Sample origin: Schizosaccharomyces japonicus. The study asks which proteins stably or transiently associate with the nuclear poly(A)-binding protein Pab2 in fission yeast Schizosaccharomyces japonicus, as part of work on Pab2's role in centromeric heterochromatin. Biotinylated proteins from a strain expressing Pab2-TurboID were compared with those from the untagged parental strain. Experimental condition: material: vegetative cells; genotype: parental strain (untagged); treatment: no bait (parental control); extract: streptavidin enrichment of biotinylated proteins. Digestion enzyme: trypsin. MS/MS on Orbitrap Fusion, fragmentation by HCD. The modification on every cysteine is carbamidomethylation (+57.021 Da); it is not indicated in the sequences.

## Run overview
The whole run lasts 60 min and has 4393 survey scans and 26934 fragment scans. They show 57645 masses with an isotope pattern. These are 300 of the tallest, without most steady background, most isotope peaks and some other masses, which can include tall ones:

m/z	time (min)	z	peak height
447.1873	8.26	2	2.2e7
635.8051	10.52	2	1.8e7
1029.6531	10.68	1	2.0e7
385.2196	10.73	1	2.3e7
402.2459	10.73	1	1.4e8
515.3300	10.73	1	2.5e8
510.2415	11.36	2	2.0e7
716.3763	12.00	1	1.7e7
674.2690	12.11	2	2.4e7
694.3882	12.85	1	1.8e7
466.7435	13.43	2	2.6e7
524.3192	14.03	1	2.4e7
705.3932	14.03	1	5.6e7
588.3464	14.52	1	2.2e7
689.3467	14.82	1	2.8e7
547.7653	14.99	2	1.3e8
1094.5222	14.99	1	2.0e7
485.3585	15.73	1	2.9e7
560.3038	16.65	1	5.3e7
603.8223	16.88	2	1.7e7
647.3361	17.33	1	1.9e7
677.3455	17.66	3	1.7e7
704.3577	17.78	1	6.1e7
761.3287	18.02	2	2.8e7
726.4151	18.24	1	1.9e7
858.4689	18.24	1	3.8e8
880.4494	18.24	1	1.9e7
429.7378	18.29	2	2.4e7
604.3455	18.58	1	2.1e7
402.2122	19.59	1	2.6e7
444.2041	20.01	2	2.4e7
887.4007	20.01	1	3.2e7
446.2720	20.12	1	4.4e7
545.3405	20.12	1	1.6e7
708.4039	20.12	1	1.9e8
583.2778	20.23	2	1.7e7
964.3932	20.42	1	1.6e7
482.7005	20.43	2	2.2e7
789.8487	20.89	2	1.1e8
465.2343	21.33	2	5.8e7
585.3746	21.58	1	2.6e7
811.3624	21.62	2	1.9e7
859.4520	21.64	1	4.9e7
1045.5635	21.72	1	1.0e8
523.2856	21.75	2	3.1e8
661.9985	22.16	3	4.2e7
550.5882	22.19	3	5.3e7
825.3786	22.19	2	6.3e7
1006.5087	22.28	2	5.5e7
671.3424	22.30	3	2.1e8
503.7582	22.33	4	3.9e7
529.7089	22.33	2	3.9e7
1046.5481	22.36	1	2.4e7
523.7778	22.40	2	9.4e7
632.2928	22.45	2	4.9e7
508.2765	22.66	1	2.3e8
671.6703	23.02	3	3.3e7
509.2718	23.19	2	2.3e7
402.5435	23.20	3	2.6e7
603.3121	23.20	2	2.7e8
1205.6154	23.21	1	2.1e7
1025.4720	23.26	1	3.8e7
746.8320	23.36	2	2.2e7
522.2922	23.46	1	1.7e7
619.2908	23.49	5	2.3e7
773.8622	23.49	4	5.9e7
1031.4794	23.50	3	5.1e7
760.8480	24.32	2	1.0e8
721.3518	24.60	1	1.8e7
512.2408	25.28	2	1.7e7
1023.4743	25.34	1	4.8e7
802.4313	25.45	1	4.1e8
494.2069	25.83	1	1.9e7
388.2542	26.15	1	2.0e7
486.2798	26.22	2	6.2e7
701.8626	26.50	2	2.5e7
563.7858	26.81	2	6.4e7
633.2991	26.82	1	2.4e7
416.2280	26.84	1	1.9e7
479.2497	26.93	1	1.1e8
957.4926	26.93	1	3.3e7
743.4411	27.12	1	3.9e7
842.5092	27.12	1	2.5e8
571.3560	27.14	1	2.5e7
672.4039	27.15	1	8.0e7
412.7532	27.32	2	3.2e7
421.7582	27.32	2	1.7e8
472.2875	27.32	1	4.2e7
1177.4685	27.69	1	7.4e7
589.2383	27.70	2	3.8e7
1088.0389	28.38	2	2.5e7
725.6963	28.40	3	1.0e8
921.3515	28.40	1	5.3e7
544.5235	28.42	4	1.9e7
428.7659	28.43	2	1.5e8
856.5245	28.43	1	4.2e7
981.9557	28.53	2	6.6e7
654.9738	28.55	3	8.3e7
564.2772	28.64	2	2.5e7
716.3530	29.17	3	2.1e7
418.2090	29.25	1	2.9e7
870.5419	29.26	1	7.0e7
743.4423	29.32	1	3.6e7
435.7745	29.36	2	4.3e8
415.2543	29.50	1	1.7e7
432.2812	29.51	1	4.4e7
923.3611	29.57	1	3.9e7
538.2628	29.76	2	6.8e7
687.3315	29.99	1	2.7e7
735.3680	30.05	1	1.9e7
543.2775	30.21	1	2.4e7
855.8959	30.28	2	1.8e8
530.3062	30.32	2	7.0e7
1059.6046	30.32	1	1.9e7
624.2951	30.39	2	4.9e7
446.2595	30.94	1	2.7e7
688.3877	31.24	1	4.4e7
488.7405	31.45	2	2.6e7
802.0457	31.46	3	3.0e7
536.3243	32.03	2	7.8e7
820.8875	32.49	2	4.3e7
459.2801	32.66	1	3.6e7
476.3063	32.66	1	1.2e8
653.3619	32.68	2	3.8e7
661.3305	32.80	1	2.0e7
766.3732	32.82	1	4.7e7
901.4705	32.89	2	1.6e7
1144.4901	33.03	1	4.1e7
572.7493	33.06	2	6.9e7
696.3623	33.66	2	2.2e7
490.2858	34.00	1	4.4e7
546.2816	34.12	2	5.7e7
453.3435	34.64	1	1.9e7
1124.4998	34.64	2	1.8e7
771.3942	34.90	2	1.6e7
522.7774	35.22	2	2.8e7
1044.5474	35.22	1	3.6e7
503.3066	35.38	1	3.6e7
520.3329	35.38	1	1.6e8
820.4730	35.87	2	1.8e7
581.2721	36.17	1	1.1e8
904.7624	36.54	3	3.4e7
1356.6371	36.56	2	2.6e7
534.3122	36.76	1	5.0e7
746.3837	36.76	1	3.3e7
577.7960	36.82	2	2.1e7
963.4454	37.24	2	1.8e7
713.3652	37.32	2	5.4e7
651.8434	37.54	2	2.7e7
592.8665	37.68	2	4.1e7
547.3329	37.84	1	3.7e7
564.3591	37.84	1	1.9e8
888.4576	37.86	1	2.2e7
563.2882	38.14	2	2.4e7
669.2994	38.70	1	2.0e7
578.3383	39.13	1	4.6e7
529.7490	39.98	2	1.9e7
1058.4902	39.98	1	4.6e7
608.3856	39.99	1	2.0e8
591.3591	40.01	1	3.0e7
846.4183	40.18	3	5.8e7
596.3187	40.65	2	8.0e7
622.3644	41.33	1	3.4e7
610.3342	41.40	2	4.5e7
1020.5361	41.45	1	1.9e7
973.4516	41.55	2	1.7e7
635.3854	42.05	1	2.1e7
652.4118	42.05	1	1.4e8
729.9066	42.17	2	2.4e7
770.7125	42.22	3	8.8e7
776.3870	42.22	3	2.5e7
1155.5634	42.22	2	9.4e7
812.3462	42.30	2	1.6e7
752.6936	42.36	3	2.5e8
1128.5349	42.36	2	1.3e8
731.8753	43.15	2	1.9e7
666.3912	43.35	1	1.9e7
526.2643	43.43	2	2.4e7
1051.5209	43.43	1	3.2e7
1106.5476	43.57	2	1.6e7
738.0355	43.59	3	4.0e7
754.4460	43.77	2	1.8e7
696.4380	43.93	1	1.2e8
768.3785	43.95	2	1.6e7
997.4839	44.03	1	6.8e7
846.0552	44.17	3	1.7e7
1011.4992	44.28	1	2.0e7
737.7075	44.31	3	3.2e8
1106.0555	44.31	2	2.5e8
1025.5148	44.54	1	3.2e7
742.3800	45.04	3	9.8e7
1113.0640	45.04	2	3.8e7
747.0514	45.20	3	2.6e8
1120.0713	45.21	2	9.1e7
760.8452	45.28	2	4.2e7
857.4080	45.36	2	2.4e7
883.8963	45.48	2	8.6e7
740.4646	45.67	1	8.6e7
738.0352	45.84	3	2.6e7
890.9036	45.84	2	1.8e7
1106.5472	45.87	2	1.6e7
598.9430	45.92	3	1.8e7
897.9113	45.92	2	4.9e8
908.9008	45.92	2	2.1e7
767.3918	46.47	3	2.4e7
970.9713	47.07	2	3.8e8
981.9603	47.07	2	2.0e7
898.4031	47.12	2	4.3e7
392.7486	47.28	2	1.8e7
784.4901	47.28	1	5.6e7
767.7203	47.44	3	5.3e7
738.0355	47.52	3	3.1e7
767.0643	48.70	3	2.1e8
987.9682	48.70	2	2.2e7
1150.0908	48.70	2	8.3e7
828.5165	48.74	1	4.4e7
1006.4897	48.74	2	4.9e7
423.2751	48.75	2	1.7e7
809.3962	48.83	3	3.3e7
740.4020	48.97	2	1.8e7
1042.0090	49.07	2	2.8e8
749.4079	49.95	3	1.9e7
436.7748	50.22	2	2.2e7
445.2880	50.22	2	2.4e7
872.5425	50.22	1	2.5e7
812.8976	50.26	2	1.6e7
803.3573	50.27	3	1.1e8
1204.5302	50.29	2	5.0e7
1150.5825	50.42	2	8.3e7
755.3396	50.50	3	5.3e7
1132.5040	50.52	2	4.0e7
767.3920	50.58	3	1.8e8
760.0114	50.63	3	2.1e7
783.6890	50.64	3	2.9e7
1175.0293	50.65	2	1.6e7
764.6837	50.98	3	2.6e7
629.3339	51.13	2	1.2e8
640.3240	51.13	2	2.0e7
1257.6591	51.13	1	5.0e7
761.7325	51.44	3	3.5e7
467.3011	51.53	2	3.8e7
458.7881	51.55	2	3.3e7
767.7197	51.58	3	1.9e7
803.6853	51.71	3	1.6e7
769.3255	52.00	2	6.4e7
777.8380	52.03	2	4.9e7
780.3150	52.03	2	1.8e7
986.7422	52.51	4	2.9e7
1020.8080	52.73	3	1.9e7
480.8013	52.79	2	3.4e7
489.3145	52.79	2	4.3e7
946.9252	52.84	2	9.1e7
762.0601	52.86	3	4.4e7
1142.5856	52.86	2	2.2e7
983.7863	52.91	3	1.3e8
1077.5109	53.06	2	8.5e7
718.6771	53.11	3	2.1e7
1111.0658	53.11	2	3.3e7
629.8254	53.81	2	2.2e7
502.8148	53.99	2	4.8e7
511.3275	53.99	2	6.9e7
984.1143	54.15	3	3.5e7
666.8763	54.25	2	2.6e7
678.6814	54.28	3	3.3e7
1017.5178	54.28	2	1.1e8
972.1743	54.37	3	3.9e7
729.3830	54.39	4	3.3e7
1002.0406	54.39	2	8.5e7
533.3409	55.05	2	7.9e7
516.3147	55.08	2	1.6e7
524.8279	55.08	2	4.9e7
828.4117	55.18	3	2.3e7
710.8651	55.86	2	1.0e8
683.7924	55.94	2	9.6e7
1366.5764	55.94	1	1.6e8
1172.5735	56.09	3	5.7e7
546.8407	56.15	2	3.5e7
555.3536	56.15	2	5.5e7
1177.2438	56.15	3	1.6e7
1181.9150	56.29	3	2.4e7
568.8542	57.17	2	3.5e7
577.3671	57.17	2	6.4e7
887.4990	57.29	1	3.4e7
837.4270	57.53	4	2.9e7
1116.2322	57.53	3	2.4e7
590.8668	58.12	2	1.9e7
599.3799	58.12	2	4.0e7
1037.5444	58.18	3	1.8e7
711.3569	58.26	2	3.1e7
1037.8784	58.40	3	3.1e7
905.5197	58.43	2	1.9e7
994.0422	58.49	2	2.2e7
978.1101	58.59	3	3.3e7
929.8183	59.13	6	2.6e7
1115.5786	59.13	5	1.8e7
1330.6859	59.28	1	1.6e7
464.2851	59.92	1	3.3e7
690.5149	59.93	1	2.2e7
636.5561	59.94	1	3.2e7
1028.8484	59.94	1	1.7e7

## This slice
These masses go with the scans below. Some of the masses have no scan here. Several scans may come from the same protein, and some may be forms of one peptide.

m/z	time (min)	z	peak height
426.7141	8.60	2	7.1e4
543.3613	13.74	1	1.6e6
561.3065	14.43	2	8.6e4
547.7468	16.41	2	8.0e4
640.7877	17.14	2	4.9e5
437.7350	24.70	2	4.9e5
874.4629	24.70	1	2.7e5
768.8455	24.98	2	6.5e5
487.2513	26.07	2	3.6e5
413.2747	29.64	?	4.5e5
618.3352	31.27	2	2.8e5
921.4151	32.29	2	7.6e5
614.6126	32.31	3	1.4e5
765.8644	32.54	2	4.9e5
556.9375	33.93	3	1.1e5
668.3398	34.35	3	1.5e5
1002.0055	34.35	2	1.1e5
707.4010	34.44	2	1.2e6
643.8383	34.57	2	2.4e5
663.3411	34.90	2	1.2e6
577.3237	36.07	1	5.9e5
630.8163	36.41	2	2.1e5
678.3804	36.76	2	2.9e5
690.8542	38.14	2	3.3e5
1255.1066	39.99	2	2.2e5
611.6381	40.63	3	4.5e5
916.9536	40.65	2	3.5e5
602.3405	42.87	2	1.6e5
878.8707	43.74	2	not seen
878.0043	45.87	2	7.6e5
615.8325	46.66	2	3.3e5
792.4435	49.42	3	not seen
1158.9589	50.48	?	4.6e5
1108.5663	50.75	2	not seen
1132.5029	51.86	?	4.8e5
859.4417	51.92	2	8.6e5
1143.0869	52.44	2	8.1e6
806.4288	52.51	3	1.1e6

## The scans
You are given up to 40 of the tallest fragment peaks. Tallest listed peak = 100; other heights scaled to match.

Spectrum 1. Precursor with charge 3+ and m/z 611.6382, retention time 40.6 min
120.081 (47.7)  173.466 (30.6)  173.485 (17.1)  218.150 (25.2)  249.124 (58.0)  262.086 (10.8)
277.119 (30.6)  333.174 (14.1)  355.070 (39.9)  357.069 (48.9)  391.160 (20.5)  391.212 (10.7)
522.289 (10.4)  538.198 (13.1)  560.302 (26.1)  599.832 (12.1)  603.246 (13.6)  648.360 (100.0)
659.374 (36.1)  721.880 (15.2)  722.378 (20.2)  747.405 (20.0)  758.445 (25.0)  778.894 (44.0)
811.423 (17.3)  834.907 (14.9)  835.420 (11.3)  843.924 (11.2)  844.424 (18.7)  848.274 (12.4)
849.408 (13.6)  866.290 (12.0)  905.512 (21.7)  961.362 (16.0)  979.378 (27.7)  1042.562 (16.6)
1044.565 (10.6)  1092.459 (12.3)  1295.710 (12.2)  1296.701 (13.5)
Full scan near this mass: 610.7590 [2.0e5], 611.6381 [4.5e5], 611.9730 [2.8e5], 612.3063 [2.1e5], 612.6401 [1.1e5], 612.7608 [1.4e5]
Fragment ions: imm F at 120.08; y2 at 218.15; a2 at 249.12; internal-NM(ox) at 262.09; b2 at 277.12; y3 at 333.17; b3 at 391.16; internal-PGVH at 391.21; b4 at 538.20; y6 at 560.30; y12++ at 599.83; y13++ at 648.36; y7 at 659.37; y14++ at 721.88; y14++ isotope at 722.38; y8 at 758.45; y15++ at 778.89; b16-H2O++ at 834.91; y9 at 905.51; y10 at 1042.56; y13 at 1295.71
Putative IDs:
* FENM(ox)PGVHFVVGAVDAK 0.99
Source protein: uracil phosphoribosyltransferase (urg2, B6K7J5)

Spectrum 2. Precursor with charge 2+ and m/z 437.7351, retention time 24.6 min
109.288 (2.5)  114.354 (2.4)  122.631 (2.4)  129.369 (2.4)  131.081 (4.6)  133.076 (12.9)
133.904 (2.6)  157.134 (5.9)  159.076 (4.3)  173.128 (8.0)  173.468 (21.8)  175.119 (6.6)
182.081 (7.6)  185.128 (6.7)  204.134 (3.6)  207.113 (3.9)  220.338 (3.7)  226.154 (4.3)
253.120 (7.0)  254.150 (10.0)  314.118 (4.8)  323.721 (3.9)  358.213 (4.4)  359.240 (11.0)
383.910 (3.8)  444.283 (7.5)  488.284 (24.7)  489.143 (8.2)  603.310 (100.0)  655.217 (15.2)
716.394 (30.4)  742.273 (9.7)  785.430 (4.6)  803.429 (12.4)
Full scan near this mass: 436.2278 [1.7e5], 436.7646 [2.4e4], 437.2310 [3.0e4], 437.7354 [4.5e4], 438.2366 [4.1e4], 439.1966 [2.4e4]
Fragment ions: a2 at 131.08; internal-IA-CO at 157.13; b2 at 159.08; y1 at 175.12; internal-IA at 185.13; b3-H2O at 254.15; y3 at 359.24; y4 at 488.28; y5 at 603.31; y6 at 716.39; y7 at 803.43
Putative IDs:
* ASIDEIAR 0.99
Source protein: uracil phosphoribosyltransferase (urg2, B6K7J5)

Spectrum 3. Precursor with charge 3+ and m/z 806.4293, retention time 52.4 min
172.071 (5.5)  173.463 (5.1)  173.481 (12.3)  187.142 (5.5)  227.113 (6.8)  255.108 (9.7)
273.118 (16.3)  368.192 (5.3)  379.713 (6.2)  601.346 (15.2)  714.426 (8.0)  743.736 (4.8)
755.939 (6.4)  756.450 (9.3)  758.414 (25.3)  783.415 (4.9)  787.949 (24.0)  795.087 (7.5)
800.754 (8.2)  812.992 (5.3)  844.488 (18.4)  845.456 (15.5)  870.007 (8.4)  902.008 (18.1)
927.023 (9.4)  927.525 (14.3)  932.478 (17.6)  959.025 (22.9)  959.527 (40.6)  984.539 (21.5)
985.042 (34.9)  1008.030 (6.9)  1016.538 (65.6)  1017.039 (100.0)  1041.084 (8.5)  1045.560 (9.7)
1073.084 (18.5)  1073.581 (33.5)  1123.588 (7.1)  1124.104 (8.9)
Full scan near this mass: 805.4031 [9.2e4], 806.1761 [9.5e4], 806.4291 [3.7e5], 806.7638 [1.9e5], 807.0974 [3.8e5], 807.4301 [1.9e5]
Fragment ions: no assignments
Putative IDs: no confident match

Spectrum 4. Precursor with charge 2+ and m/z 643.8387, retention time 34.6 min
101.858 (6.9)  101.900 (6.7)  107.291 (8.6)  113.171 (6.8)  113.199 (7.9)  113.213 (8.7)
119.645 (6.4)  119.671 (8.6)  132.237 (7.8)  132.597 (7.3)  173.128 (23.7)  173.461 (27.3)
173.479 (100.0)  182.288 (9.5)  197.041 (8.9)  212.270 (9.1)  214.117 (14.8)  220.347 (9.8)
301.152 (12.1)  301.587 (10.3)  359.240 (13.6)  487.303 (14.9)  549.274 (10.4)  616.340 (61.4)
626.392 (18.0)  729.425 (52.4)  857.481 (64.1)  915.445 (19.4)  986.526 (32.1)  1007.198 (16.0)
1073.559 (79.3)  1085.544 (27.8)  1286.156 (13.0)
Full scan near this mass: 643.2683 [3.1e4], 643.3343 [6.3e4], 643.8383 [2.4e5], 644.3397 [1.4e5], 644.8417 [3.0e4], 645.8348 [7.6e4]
Fragment ions: b2 at 214.12; b3 at 301.15; y3 at 359.24; y4 at 487.30; y5 at 616.34; y6 at 729.43; y7 at 857.48; y8 at 986.53; y9 at 1073.56
Putative IDs:
* VNSEQIEQAIR 0.99
Source protein: BolA domain-containing protein (fra2, B6K2K6)

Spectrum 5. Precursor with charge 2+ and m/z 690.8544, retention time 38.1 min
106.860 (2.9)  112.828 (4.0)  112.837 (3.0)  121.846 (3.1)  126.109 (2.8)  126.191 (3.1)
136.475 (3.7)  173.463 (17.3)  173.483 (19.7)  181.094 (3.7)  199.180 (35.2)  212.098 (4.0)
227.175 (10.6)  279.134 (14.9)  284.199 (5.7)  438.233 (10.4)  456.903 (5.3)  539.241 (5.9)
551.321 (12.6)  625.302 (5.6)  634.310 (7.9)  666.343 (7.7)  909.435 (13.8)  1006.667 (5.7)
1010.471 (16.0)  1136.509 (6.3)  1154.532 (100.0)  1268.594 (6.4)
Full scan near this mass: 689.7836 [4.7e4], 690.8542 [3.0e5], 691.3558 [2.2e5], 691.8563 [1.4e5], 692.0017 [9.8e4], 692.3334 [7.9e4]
Fragment ions: a2 at 199.18; b2 at 227.18; b3 at 284.20; y4 at 438.23; y5 at 551.32; y12-H2O++ at 625.30; y12++ at 634.31; y6 at 666.34; y8 at 909.44; y9 at 1010.47; y11-H2O at 1136.51; y11 at 1154.53
Putative IDs:
* ILGSTNEDLSGFK 0.99
Source protein: Aspartate-semialdehyde dehydrogenase (hom2, B6JV33)

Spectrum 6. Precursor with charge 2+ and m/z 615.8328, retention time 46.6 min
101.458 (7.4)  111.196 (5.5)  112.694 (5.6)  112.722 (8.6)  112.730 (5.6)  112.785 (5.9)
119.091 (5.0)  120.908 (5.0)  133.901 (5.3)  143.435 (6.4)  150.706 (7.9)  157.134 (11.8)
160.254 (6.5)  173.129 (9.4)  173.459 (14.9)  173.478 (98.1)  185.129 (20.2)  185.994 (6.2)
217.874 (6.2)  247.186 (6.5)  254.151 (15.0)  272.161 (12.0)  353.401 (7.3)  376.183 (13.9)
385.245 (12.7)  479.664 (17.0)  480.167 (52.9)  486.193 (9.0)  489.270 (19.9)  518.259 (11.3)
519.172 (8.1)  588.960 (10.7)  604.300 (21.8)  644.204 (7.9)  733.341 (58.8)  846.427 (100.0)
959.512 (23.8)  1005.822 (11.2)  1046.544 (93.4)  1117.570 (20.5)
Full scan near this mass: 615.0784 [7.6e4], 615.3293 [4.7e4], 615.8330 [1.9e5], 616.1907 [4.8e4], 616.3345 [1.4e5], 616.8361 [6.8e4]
Fragment ions: a2 at 157.13; b2 at 185.13; b3-H2O at 254.15; b3 at 272.16; y3 at 376.18; b4 at 385.25; y4 at 489.27; y5 at 604.30; y6 at 733.34; y7 at 846.43; y8 at 959.51; y9 at 1046.54; y10 at 1117.57
Putative IDs:
* LASLLEDLNDK 0.99
Source protein: Nucleolar protein 58 (nop58, B6JWG8)

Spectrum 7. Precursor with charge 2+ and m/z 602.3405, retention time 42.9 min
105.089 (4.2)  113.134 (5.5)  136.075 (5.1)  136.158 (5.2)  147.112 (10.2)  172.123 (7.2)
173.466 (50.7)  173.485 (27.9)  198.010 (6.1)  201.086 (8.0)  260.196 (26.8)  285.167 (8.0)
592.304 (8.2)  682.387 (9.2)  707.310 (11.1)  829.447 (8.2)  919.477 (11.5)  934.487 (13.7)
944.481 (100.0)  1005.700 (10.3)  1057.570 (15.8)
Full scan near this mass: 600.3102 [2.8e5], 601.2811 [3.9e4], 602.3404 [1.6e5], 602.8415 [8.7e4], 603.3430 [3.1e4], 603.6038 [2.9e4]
Fragment ions: y1 at 147.11; y2 at 260.20; b6 at 682.39; b7 at 829.45; y8 at 934.49; b8 at 944.48; b9 at 1057.57
Putative IDs:
* IRPDSIFDIK 0.99
Source protein: Aspartate-semialdehyde dehydrogenase (hom2, B6JV33)

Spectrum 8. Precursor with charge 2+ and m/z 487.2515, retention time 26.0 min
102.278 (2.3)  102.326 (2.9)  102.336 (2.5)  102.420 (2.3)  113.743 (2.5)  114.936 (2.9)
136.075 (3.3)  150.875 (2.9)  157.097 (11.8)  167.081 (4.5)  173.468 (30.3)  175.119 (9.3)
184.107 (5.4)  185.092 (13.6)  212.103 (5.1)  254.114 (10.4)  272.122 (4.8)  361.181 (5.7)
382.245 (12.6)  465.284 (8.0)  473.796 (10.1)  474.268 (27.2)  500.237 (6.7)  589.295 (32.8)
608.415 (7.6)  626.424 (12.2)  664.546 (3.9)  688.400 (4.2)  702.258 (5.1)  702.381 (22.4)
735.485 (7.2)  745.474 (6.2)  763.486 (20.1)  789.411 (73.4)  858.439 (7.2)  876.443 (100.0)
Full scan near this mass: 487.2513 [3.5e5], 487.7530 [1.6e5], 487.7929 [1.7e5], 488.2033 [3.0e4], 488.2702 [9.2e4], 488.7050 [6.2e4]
Fragment ions: a2 at 157.10; b2-H2O at 167.08; y1 at 175.12; b2 at 185.09; b3-H2O at 254.11; b3 at 272.12; y3 at 361.18; y4 at 474.27; b5 at 500.24; y5 at 589.30; y6 at 702.38; y7 at 789.41; y8-H2O at 858.44; y8 at 876.44
Putative IDs:
* PSSLDLADR 0.99
Source protein: Tryptophan synthase (trp2, B6K8C9)

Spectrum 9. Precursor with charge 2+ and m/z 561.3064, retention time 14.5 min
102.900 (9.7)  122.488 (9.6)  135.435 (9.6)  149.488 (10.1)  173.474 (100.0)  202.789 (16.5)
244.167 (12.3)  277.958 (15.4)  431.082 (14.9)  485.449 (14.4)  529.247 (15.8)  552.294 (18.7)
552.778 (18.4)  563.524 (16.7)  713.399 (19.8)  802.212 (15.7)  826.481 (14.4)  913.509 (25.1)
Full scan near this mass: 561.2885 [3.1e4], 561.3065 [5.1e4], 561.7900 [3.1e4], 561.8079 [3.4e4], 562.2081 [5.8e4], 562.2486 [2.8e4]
Fragment ions: y2 at 244.17; precursor-H2O++ at 552.29; y7 at 713.40; y8 at 826.48; y9 at 913.51
Putative IDs:
* HASLVGQANPK 0.90
Source protein: Nucleolar protein 58 (nop58, B6JWG8)

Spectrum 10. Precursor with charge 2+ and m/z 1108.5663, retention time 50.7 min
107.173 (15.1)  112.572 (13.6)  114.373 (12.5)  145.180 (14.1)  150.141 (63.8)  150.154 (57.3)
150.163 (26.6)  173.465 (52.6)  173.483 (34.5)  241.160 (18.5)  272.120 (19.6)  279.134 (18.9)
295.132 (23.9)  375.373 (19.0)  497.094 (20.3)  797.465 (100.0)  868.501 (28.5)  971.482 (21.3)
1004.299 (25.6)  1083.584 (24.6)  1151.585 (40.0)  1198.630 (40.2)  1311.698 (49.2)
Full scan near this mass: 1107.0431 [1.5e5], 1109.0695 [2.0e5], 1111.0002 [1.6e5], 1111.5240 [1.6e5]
Fragment ions: y8 at 797.47; y9 at 868.50; y11 at 1083.58; y12 at 1198.63; y13 at 1311.70
Putative IDs:
* VSDYVQNVIDNTAPANVAIGR 0.90
Source protein: Eukaryotic translation initiation factor 3 subunit F (tif306, B6K3G3)

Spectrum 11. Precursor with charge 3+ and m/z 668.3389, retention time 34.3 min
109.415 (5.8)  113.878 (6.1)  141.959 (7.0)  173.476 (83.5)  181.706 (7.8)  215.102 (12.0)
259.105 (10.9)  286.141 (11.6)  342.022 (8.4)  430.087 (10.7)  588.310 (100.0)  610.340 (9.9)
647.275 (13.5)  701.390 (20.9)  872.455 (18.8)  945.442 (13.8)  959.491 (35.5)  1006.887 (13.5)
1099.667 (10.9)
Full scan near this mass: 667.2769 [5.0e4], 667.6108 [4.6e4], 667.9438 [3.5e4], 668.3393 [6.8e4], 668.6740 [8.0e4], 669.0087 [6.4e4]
Fragment ions: b2 at 215.10; internal-SGN at 259.11; b3 at 286.14; y5 at 588.31; y6 at 701.39; y8 at 872.46; b9 at 945.44; y9 at 959.49
Putative IDs:
* VDALSDKDTVSGNIGLENR 0.90
Source protein: Nucleolar protein 58 (nop58, B6JWG8)

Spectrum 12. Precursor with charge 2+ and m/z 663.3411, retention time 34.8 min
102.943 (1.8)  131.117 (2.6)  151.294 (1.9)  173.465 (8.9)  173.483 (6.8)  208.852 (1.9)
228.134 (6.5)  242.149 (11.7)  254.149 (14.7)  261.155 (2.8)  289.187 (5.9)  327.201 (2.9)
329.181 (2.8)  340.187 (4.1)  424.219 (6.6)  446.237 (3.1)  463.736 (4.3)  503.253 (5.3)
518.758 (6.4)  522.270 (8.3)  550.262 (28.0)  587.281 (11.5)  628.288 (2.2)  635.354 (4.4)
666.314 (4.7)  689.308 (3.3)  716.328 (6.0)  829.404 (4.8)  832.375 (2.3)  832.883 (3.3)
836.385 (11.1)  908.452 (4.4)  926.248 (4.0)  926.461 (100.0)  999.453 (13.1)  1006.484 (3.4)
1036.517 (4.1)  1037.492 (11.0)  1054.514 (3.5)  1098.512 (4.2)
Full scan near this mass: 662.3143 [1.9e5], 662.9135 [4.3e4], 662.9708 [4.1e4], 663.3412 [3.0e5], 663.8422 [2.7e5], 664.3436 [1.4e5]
Fragment ions: internal-LQ at 242.15; b3-H2O at 254.15; y2 at 261.16; internal-SLQ at 329.18; internal-PIE at 340.19; y3 at 424.22; y7++ at 463.74; internal-PIEY at 503.25; y8-H2O++ at 518.76; y4 at 587.28; internal-PIEYY at 666.31; y5 at 716.33; y6 at 829.40; y7-H2O at 908.45; y7 at 926.46; y8-H2O at 1036.52; y8-NH3 at 1037.49; y8 at 1054.51
Putative IDs:
* ASLQPIEYYNK 0.99
Source protein: uracil phosphoribosyltransferase (urg2, B6K7J5)

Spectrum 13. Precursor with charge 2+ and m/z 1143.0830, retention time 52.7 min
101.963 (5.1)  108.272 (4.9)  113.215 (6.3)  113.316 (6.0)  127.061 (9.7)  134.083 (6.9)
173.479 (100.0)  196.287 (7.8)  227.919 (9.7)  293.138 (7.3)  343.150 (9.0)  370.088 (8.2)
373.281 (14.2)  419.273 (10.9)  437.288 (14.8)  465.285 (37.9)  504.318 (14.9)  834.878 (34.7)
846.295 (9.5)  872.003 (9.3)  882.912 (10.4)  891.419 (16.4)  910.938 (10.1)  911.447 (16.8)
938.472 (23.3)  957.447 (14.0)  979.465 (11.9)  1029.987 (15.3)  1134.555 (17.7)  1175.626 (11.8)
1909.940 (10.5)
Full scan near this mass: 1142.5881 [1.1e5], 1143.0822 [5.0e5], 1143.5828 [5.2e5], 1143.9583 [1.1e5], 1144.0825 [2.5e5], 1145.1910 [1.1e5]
Fragment ions: no assignments
Putative IDs: not identified

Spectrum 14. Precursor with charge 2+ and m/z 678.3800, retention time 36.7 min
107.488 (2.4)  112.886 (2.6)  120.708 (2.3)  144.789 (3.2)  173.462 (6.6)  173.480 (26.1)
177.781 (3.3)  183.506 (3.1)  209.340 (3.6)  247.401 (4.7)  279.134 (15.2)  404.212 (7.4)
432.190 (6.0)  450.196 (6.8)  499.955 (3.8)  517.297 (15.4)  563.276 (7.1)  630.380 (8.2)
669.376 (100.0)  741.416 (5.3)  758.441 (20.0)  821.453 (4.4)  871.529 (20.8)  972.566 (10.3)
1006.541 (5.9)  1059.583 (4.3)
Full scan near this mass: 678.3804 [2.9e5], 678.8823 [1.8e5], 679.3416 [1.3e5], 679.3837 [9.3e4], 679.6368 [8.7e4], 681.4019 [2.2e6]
Fragment ions: y4 at 404.21; y5 at 517.30; y6 at 630.38; precursor-H2O++ at 669.38; y7-NH3 at 741.42; y7 at 758.44; b8-H2O at 821.45; y8 at 871.53; y9 at 972.57
Putative IDs:
* QPASTIQILGAEK 0.99
Source protein: Nucleolar protein 58 (nop58, B6JWG8)

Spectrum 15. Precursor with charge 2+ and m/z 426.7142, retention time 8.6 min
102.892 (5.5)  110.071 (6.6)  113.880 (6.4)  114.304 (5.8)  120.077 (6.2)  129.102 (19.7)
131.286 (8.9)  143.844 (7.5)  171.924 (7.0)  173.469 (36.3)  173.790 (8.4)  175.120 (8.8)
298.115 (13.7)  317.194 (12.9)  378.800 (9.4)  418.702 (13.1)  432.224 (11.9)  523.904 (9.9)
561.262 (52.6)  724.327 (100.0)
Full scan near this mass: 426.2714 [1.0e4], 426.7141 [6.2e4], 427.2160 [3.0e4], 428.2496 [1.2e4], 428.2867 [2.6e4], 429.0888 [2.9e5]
Fragment ions: y1 at 175.12; y3 at 317.19; y4 at 432.22; y5 at 561.26; y6 at 724.33
Putative IDs:
* KYEDAAR 0.99
Source protein: Aspartate-semialdehyde dehydrogenase (hom2, B6JV33)

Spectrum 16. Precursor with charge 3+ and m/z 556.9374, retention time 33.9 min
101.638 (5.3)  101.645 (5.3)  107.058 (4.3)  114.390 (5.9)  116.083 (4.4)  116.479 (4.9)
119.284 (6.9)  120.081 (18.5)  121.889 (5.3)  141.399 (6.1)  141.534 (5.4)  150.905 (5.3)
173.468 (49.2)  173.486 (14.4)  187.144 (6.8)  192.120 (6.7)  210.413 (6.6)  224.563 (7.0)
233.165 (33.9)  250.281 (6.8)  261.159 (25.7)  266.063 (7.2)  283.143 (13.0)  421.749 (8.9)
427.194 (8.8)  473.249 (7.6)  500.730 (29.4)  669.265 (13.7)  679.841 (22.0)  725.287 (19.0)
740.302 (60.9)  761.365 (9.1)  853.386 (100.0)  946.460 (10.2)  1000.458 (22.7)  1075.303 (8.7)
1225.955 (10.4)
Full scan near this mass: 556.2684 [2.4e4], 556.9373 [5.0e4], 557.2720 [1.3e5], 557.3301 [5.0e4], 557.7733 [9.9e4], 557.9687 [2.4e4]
Fragment ions: no assignments
Putative IDs: no peptide assigned

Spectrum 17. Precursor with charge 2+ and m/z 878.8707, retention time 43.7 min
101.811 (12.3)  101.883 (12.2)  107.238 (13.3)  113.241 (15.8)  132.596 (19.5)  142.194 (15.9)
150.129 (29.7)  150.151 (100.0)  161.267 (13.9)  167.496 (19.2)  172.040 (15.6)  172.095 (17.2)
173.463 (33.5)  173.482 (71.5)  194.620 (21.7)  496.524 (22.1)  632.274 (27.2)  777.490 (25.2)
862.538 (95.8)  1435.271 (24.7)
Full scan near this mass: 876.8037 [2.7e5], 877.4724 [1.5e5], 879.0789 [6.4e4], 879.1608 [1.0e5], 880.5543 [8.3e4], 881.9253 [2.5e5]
Fragment ions: no assignments
Putative IDs: no reliable match

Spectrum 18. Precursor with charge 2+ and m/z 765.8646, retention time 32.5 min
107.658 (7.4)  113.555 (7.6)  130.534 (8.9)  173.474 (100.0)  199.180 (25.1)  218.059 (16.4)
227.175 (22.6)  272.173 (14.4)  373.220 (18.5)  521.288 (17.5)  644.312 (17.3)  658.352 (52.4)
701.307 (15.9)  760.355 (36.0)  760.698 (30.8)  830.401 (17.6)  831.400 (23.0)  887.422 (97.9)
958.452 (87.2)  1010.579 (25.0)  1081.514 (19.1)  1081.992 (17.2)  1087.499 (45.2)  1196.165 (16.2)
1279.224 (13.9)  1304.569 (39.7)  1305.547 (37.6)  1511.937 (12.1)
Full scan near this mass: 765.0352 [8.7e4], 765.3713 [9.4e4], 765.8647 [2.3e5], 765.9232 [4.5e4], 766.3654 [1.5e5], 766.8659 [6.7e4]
Fragment ions: a2 at 199.18; internal-GC at 218.06; b2 at 227.18; y2 at 272.17; y3 at 373.22; b6 at 644.31; y6 at 658.35; y8 at 830.40; y9 at 887.42; y10 at 958.45; y11 at 1087.50
Putative IDs:
* LLGCEAGGDGIDTPR 0.99
Source protein: Tryptophan synthase (trp2, B6K8C9)

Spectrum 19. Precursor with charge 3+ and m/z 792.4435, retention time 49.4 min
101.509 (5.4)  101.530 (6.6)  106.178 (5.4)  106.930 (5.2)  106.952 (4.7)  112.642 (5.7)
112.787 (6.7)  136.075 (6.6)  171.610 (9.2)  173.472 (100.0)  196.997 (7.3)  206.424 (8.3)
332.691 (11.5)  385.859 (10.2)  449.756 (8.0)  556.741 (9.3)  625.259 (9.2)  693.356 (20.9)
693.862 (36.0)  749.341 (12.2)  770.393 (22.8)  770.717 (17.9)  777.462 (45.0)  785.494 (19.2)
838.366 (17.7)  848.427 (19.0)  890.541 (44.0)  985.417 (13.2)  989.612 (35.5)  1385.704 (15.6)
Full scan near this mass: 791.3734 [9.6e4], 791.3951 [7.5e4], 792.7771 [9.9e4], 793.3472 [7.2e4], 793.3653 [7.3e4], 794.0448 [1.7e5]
Fragment ions: b6++ at 332.69; y12++ at 693.36; y12++ isotope at 693.86; b7 at 777.46; b8 at 890.54; b9 at 989.61; y12 at 1385.70
Putative IDs:
* RDPVVPLIVPTVNTEHFDVVK isolated at M+1 0.60
Source protein: Aspartate-semialdehyde dehydrogenase (hom2, B6JV33), if the peptide is right

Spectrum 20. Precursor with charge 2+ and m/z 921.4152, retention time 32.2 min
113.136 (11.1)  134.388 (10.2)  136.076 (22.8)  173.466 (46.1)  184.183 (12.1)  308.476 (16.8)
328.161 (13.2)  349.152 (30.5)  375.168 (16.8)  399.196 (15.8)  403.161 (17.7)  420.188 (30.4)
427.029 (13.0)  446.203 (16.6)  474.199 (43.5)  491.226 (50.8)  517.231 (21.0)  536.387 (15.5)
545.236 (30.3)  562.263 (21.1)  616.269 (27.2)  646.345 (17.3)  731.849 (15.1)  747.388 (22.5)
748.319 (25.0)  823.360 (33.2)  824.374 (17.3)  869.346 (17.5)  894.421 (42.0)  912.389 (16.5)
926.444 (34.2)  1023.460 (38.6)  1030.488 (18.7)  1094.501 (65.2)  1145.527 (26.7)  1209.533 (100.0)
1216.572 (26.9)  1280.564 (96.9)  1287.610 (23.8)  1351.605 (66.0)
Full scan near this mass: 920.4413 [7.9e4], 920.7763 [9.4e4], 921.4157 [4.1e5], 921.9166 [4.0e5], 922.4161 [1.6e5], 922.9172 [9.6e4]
Fragment ions: imm Y at 136.08; internal-NAAA at 328.16; internal-AYN at 349.15; b4-NH3 at 403.16; b4 at 420.19; b5-NH3 at 474.20; b5 at 491.23; b6-NH3 at 545.24; b6 at 562.26; b7-NH3 at 616.27; y6 at 646.35; y7 at 747.39; b8 at 748.32; y8 at 894.42; y9 at 1023.46; y10 at 1094.50; y11-CH4SO at 1145.53; y11 at 1209.53; y12-CH4SO at 1216.57; y12 at 1280.56; y13-CH4SO at 1287.61; y13 at 1351.61
Putative IDs:
* AAYNAAADAEM(ox)TEAAEVK 0.99
Source protein: Nucleolar protein 58 (nop58, B6JWG8)

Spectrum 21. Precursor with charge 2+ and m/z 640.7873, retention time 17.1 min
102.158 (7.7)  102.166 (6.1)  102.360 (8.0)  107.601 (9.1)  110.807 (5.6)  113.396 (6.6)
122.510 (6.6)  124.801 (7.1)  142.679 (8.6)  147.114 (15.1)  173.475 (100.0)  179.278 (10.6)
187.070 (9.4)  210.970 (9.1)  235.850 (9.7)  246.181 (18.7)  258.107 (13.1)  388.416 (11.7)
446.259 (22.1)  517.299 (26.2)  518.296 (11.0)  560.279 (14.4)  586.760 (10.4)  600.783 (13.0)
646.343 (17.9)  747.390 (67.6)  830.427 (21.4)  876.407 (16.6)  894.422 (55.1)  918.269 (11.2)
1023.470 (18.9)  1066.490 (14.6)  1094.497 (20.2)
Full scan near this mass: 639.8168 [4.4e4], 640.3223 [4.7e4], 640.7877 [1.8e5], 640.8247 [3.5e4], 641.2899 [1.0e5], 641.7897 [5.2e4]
Against scan 20, the neutral mass is about 561.26 Da lighter. Recurring here: scan 20's y6, y7, y8, y9 and y10. Shifted by that mass: that scan's b8 to 187.07 (b2 here).
Fragment ions: y1 at 147.11; b2 at 187.07; y2 at 246.18; b3 at 258.11; y4 at 446.26; y5 at 517.30; y6 at 646.34; y7 at 747.39; y8-CH4SO at 830.43; y8-H2O at 876.41; y8 at 894.42; y9 at 1023.47; y10 at 1094.50
Putative IDs:
* ADAEM(ox)TEAAEVK 0.99
Source protein: Nucleolar protein 58 (nop58, B6JWG8)

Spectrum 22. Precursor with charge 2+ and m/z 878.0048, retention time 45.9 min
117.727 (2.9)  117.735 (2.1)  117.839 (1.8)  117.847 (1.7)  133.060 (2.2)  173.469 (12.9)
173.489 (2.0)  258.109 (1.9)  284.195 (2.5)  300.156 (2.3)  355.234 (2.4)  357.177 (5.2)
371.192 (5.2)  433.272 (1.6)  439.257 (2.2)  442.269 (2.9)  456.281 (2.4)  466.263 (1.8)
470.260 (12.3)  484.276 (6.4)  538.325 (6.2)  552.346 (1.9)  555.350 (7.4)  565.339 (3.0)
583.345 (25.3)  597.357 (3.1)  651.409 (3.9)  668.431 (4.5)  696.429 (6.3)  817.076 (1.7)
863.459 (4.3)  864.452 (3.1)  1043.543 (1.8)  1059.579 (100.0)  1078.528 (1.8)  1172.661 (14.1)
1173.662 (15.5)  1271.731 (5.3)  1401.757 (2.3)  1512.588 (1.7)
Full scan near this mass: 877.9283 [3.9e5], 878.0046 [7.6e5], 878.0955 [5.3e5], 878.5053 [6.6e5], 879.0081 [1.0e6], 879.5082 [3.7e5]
Fragment ions: internal-GAE at 258.11; b3 at 284.20; internal-AEV at 300.16; b4 at 355.23; internal-GAEV at 357.18; internal-LGAE at 371.19; internal-EVIP at 439.26; a5 at 456.28; b5-H2O at 466.26; b5 at 484.28; a6 at 555.35; b6-H2O at 565.34; b6 at 583.35; a7 at 668.43; b7 at 696.43; y8 at 863.46; y10 at 1059.58; y11 at 1172.66; y11 isotope at 1173.66; y12 at 1271.73
Putative IDs:
* LLGAEVIPVTSGTQTLR 0.90
Source protein: Tryptophan synthase (trp2, B6K8C9)

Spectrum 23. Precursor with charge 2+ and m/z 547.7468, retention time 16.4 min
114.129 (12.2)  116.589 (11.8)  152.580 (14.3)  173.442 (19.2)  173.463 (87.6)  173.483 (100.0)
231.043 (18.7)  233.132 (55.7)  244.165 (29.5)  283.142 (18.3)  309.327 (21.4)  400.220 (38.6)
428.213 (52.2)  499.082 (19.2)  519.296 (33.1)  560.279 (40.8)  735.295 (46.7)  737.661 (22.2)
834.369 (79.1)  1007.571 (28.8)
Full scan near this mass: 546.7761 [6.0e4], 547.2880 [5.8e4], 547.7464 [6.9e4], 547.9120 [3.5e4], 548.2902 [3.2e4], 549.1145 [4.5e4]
Fragment ions: a2 at 233.13; y2 at 244.17; y6 at 735.30; y7 at 834.37
Putative IDs:
* M(ox)IVSECDPK 0.75
Source protein: Aspartate-semialdehyde dehydrogenase (hom2, B6JV33), if the peptide is right

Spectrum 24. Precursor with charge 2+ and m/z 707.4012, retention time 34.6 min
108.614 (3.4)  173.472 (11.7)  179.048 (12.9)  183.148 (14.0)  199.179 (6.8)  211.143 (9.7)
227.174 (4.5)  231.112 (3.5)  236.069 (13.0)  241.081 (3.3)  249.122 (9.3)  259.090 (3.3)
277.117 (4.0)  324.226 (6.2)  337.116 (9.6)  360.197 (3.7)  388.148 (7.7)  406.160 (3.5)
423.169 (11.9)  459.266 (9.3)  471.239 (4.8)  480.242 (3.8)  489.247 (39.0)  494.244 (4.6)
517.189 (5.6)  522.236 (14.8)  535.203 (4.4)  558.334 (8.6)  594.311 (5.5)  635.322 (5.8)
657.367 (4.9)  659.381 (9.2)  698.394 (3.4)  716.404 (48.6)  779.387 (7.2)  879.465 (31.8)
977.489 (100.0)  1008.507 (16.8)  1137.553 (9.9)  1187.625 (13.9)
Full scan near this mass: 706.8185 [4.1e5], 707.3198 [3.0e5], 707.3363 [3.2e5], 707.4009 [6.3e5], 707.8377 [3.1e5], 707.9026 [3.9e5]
Fragment ions: a2 at 199.18; b2 at 227.17; b3 at 324.23; y9-H2O++ at 480.24; y9++ at 489.25; y11++ at 594.31; precursor-H2O++ at 698.39; y7 at 779.39; y9 at 977.49; y11 at 1187.63
Putative IDs:
* LLPIPTTSTQQSK 0.90
Source protein: Nucleolar protein 58 (nop58, B6JWG8)
Looks chimeric with: EFEEYGTVVNAR/2 at m/z 707.34, with b2 at 277.12; y3 at 360.20; b3 at 406.16; y4 at 459.27; b4 at 535.20; y5 at 558.33; y6 at 659.38; y7 at 716.40; y8 at 879.47; y9 at 1008.51; y10 at 1137.55

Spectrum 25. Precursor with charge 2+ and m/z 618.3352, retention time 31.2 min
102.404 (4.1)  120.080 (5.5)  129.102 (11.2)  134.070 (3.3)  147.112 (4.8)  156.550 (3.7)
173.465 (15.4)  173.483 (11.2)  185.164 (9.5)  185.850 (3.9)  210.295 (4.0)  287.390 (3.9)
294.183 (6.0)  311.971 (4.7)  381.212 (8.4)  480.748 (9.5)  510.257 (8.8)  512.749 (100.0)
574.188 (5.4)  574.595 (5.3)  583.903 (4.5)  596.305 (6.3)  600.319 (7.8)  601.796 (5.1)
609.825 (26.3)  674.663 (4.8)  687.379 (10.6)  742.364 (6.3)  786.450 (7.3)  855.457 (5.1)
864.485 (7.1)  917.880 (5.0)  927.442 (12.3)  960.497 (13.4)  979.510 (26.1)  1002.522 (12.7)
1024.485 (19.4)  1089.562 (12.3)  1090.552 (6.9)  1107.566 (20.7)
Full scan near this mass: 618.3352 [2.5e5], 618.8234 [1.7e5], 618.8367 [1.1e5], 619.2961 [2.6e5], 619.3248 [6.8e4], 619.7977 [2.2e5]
Fragment ions: imm F at 120.08; y1-H2O at 129.10; y1 at 147.11; y2 at 294.18; y3 at 381.21; y4 at 510.26; b5-NH3 at 596.31; precursor-NH3++ at 609.83; b7 at 855.46; y7 at 864.49; y8 at 979.51; b9 at 1089.56; y9-NH3 at 1090.55; y9 at 1107.57
Putative IDs:
* KQDQLIESFK 0.99
Source protein: Nucleolar protein 58 (nop58, B6JWG8)

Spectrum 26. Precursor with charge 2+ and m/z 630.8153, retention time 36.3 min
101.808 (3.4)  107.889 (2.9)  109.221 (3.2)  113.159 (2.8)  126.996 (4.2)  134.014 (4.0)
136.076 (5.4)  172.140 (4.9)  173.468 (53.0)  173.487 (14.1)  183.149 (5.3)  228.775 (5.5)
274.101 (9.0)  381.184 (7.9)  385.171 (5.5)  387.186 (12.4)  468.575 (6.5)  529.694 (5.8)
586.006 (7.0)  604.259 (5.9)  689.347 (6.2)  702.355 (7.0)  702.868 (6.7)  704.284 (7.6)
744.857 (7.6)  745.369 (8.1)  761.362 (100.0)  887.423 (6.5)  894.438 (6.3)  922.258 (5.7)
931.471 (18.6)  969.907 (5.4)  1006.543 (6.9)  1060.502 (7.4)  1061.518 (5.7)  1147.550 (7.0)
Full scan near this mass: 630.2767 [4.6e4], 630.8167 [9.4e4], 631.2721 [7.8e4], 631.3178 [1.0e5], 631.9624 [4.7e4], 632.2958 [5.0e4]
Fragment ions: internal-SEG at 274.10; y6++ at 381.18; b4 at 387.19; y6 at 761.36; y8 at 931.47; y9 at 1060.50; y10 at 1147.55
Putative IDs:
* ISEGLPELCSR 0.99
Source protein: Tryptophan synthase (trp2, B6K8C9)

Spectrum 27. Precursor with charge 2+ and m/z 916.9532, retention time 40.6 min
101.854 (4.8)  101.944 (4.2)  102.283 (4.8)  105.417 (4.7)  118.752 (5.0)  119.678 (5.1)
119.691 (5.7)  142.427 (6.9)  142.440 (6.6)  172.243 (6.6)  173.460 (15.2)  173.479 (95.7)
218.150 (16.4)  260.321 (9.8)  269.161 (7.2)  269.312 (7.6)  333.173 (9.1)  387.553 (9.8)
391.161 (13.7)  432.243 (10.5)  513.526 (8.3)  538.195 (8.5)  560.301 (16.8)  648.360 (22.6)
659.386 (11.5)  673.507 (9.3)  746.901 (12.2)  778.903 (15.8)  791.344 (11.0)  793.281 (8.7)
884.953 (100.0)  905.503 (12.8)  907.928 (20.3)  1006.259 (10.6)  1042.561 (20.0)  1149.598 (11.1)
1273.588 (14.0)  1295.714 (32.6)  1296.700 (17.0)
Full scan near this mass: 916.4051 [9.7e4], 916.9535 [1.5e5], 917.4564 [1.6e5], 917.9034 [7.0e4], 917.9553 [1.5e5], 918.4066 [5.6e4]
Same neutral mass as scan 1, in a different charge state and at about the same time. The peaks in common include scan 1's y2, y3, y6, y9, y10, y13, y13++ and y15++.
Fragment ions: y2 at 218.15; y3 at 333.17; b3 at 391.16; y4 at 432.24; b4 at 538.20; y6 at 560.30; y13++ at 648.36; y15-CH4SO++ at 746.90; y15++ at 778.90; b7 at 791.34; precursor-CH4SO++ at 884.95; y9 at 905.50; y10 at 1042.56; b11 at 1273.59; y13 at 1295.71
Putative IDs:
* FENM(ox)PGVHFVVGAVDAK 0.99
Source protein: uracil phosphoribosyltransferase (urg2, B6K7J5)

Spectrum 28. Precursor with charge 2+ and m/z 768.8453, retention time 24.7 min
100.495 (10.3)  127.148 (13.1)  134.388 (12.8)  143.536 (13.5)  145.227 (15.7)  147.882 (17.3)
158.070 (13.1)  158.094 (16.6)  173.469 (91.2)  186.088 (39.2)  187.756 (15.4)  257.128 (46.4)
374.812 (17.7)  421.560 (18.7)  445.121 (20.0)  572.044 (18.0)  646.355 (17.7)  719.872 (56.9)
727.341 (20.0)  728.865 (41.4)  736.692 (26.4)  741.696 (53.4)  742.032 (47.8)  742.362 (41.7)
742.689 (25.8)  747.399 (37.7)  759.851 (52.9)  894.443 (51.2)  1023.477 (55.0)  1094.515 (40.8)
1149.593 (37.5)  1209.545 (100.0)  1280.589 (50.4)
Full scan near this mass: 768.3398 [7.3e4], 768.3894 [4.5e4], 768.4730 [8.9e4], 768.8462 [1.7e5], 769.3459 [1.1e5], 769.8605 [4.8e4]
Compared with scan 21, the neutral mass is about 256.12 Da heavier. Shared peaks include scan 21's y6, y7, y9 and y10.
Fragment ions: a2 at 158.09; b2 at 186.09; b3 at 257.13; y6 at 646.36; y7 at 747.40; precursor-H2O++ at 759.85; y8 at 894.44; y9 at 1023.48; y10 at 1094.52; y11 at 1209.55; y12 at 1280.59
Putative IDs:
* NAAADAEM(ox)TEAAEVK 0.90
Source protein: Nucleolar protein 58 (nop58, B6JWG8)

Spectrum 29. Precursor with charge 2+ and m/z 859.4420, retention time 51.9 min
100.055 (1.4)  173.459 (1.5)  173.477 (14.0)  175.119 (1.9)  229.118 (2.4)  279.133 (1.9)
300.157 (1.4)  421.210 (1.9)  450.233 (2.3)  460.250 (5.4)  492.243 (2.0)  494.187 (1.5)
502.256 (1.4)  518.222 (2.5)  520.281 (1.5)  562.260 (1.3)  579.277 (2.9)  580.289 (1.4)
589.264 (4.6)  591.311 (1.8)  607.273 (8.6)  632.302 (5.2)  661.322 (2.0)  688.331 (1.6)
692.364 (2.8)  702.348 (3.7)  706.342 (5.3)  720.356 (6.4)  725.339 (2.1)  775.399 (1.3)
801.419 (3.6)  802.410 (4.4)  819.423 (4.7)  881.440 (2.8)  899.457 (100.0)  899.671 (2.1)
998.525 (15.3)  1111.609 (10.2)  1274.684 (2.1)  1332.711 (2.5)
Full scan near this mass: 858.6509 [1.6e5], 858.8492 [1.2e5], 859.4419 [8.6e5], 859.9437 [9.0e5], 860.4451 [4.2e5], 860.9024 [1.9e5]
Fragment ions: y1 at 175.12; b2 at 229.12; b3 at 300.16; internal-SGYL at 421.21; y9++ at 450.23; y4 at 460.25; a6 at 579.28; b6-H2O at 589.26; b6 at 607.27; y6 at 632.30; a7 at 692.36; b7-H2O at 702.35; b7 at 720.36; b8-H2O at 801.42; y8 at 802.41; b8 at 819.42; y9-H2O at 881.44; y9 at 899.46; y10 at 998.53; y11 at 1111.61; y12 at 1274.68
Putative IDs:
* LDASGYLVPGIGDIGDR 0.99
Source protein: uracil phosphoribosyltransferase (urg2, B6K7J5)

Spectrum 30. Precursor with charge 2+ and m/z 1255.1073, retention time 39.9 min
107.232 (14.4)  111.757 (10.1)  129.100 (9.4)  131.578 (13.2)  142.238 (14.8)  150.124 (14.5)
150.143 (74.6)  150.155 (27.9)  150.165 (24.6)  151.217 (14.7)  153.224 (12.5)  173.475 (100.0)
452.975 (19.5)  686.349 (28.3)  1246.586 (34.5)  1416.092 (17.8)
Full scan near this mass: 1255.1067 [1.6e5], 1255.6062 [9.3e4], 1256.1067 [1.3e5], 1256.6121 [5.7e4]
Fragment ions: no assignments
Putative IDs: unassigned

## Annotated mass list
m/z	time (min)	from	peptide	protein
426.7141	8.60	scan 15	KYEDAAR	hom2
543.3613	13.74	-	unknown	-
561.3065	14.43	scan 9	HASLVGQANPK	nop58
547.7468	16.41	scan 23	M(ox)IVSECDPK (uncertain)	hom2, if the peptide is right
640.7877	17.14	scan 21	ADAEM(ox)TEAAEVK	nop58
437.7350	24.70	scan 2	ASIDEIAR	urg2
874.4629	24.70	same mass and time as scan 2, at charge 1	ASIDEIAR	urg2
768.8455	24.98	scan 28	NAAADAEM(ox)TEAAEVK	nop58
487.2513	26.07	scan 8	PSSLDLADR	trp2
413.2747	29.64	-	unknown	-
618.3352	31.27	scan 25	KQDQLIESFK	nop58
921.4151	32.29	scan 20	AAYNAAADAEM(ox)TEAAEVK	nop58
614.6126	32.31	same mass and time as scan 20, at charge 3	AAYNAAADAEM(ox)TEAAEVK	nop58
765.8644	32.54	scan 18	LLGCEAGGDGIDTPR	trp2
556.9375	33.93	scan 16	unknown	-
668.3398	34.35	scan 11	VDALSDKDTVSGNIGLENR	nop58
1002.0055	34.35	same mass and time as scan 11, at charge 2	VDALSDKDTVSGNIGLENR	nop58
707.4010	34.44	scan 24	LLPIPTTSTQQSK	nop58
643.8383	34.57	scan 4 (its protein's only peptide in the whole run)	VNSEQIEQAIR	fra2 (rests on one peptide)
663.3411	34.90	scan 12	ASLQPIEYYNK	urg2
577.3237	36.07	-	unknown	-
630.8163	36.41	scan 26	ISEGLPELCSR	trp2
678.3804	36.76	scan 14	QPASTIQILGAEK	nop58
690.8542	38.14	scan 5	ILGSTNEDLSGFK	hom2
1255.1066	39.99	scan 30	unknown	-
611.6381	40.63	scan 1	FENM(ox)PGVHFVVGAVDAK	urg2
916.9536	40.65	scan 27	FENM(ox)PGVHFVVGAVDAK	urg2
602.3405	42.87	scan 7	IRPDSIFDIK	hom2
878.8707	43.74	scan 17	unknown	-
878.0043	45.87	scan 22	LLGAEVIPVTSGTQTLR	trp2
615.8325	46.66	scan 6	LASLLEDLNDK	nop58
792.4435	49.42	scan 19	RDPVVPLIVPTVNTEHFDVVK isolated at M+1 (uncertain)	hom2, if the peptide is right
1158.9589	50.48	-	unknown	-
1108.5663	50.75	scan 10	VSDYVQNVIDNTAPANVAIGR	tif306
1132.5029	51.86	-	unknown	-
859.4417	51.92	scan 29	LDASGYLVPGIGDIGDR	urg2
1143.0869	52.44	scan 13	unknown	-
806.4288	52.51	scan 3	unknown	-

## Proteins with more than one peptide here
- Scans 1, 2, 12, 27 and 29: 4 peptides of uracil phosphoribosyltransferase (urg2, B6K7J5). These scans cover residues 33-40, 91-101 and 153-186 of its 192 residues.
- Scans 5, 7 and 15: 3 peptides of Aspartate-semialdehyde dehydrogenase (hom2, B6JV33). These scans cover residues 44-50, 216-228 and 319-328 of its 357 residues. Scans 19 and 23 may belong here too.
- Scans 6, 9, 11, 14, 20, 21, 24, 25 and 28: 9 peptides of Nucleolar protein 58 (nop58, B6JWG8). These scans cover residues 23-32, 71-81, 311-323, 343-353, 372-390, 405-417 and 424-441 of its 498 residues.
- Scans 8, 18, 22 and 26: 4 peptides of Tryptophan synthase (trp2, B6K8C9). These scans cover residues 192-202, 356-364, 452-468 and 553-567 of its 704 residues.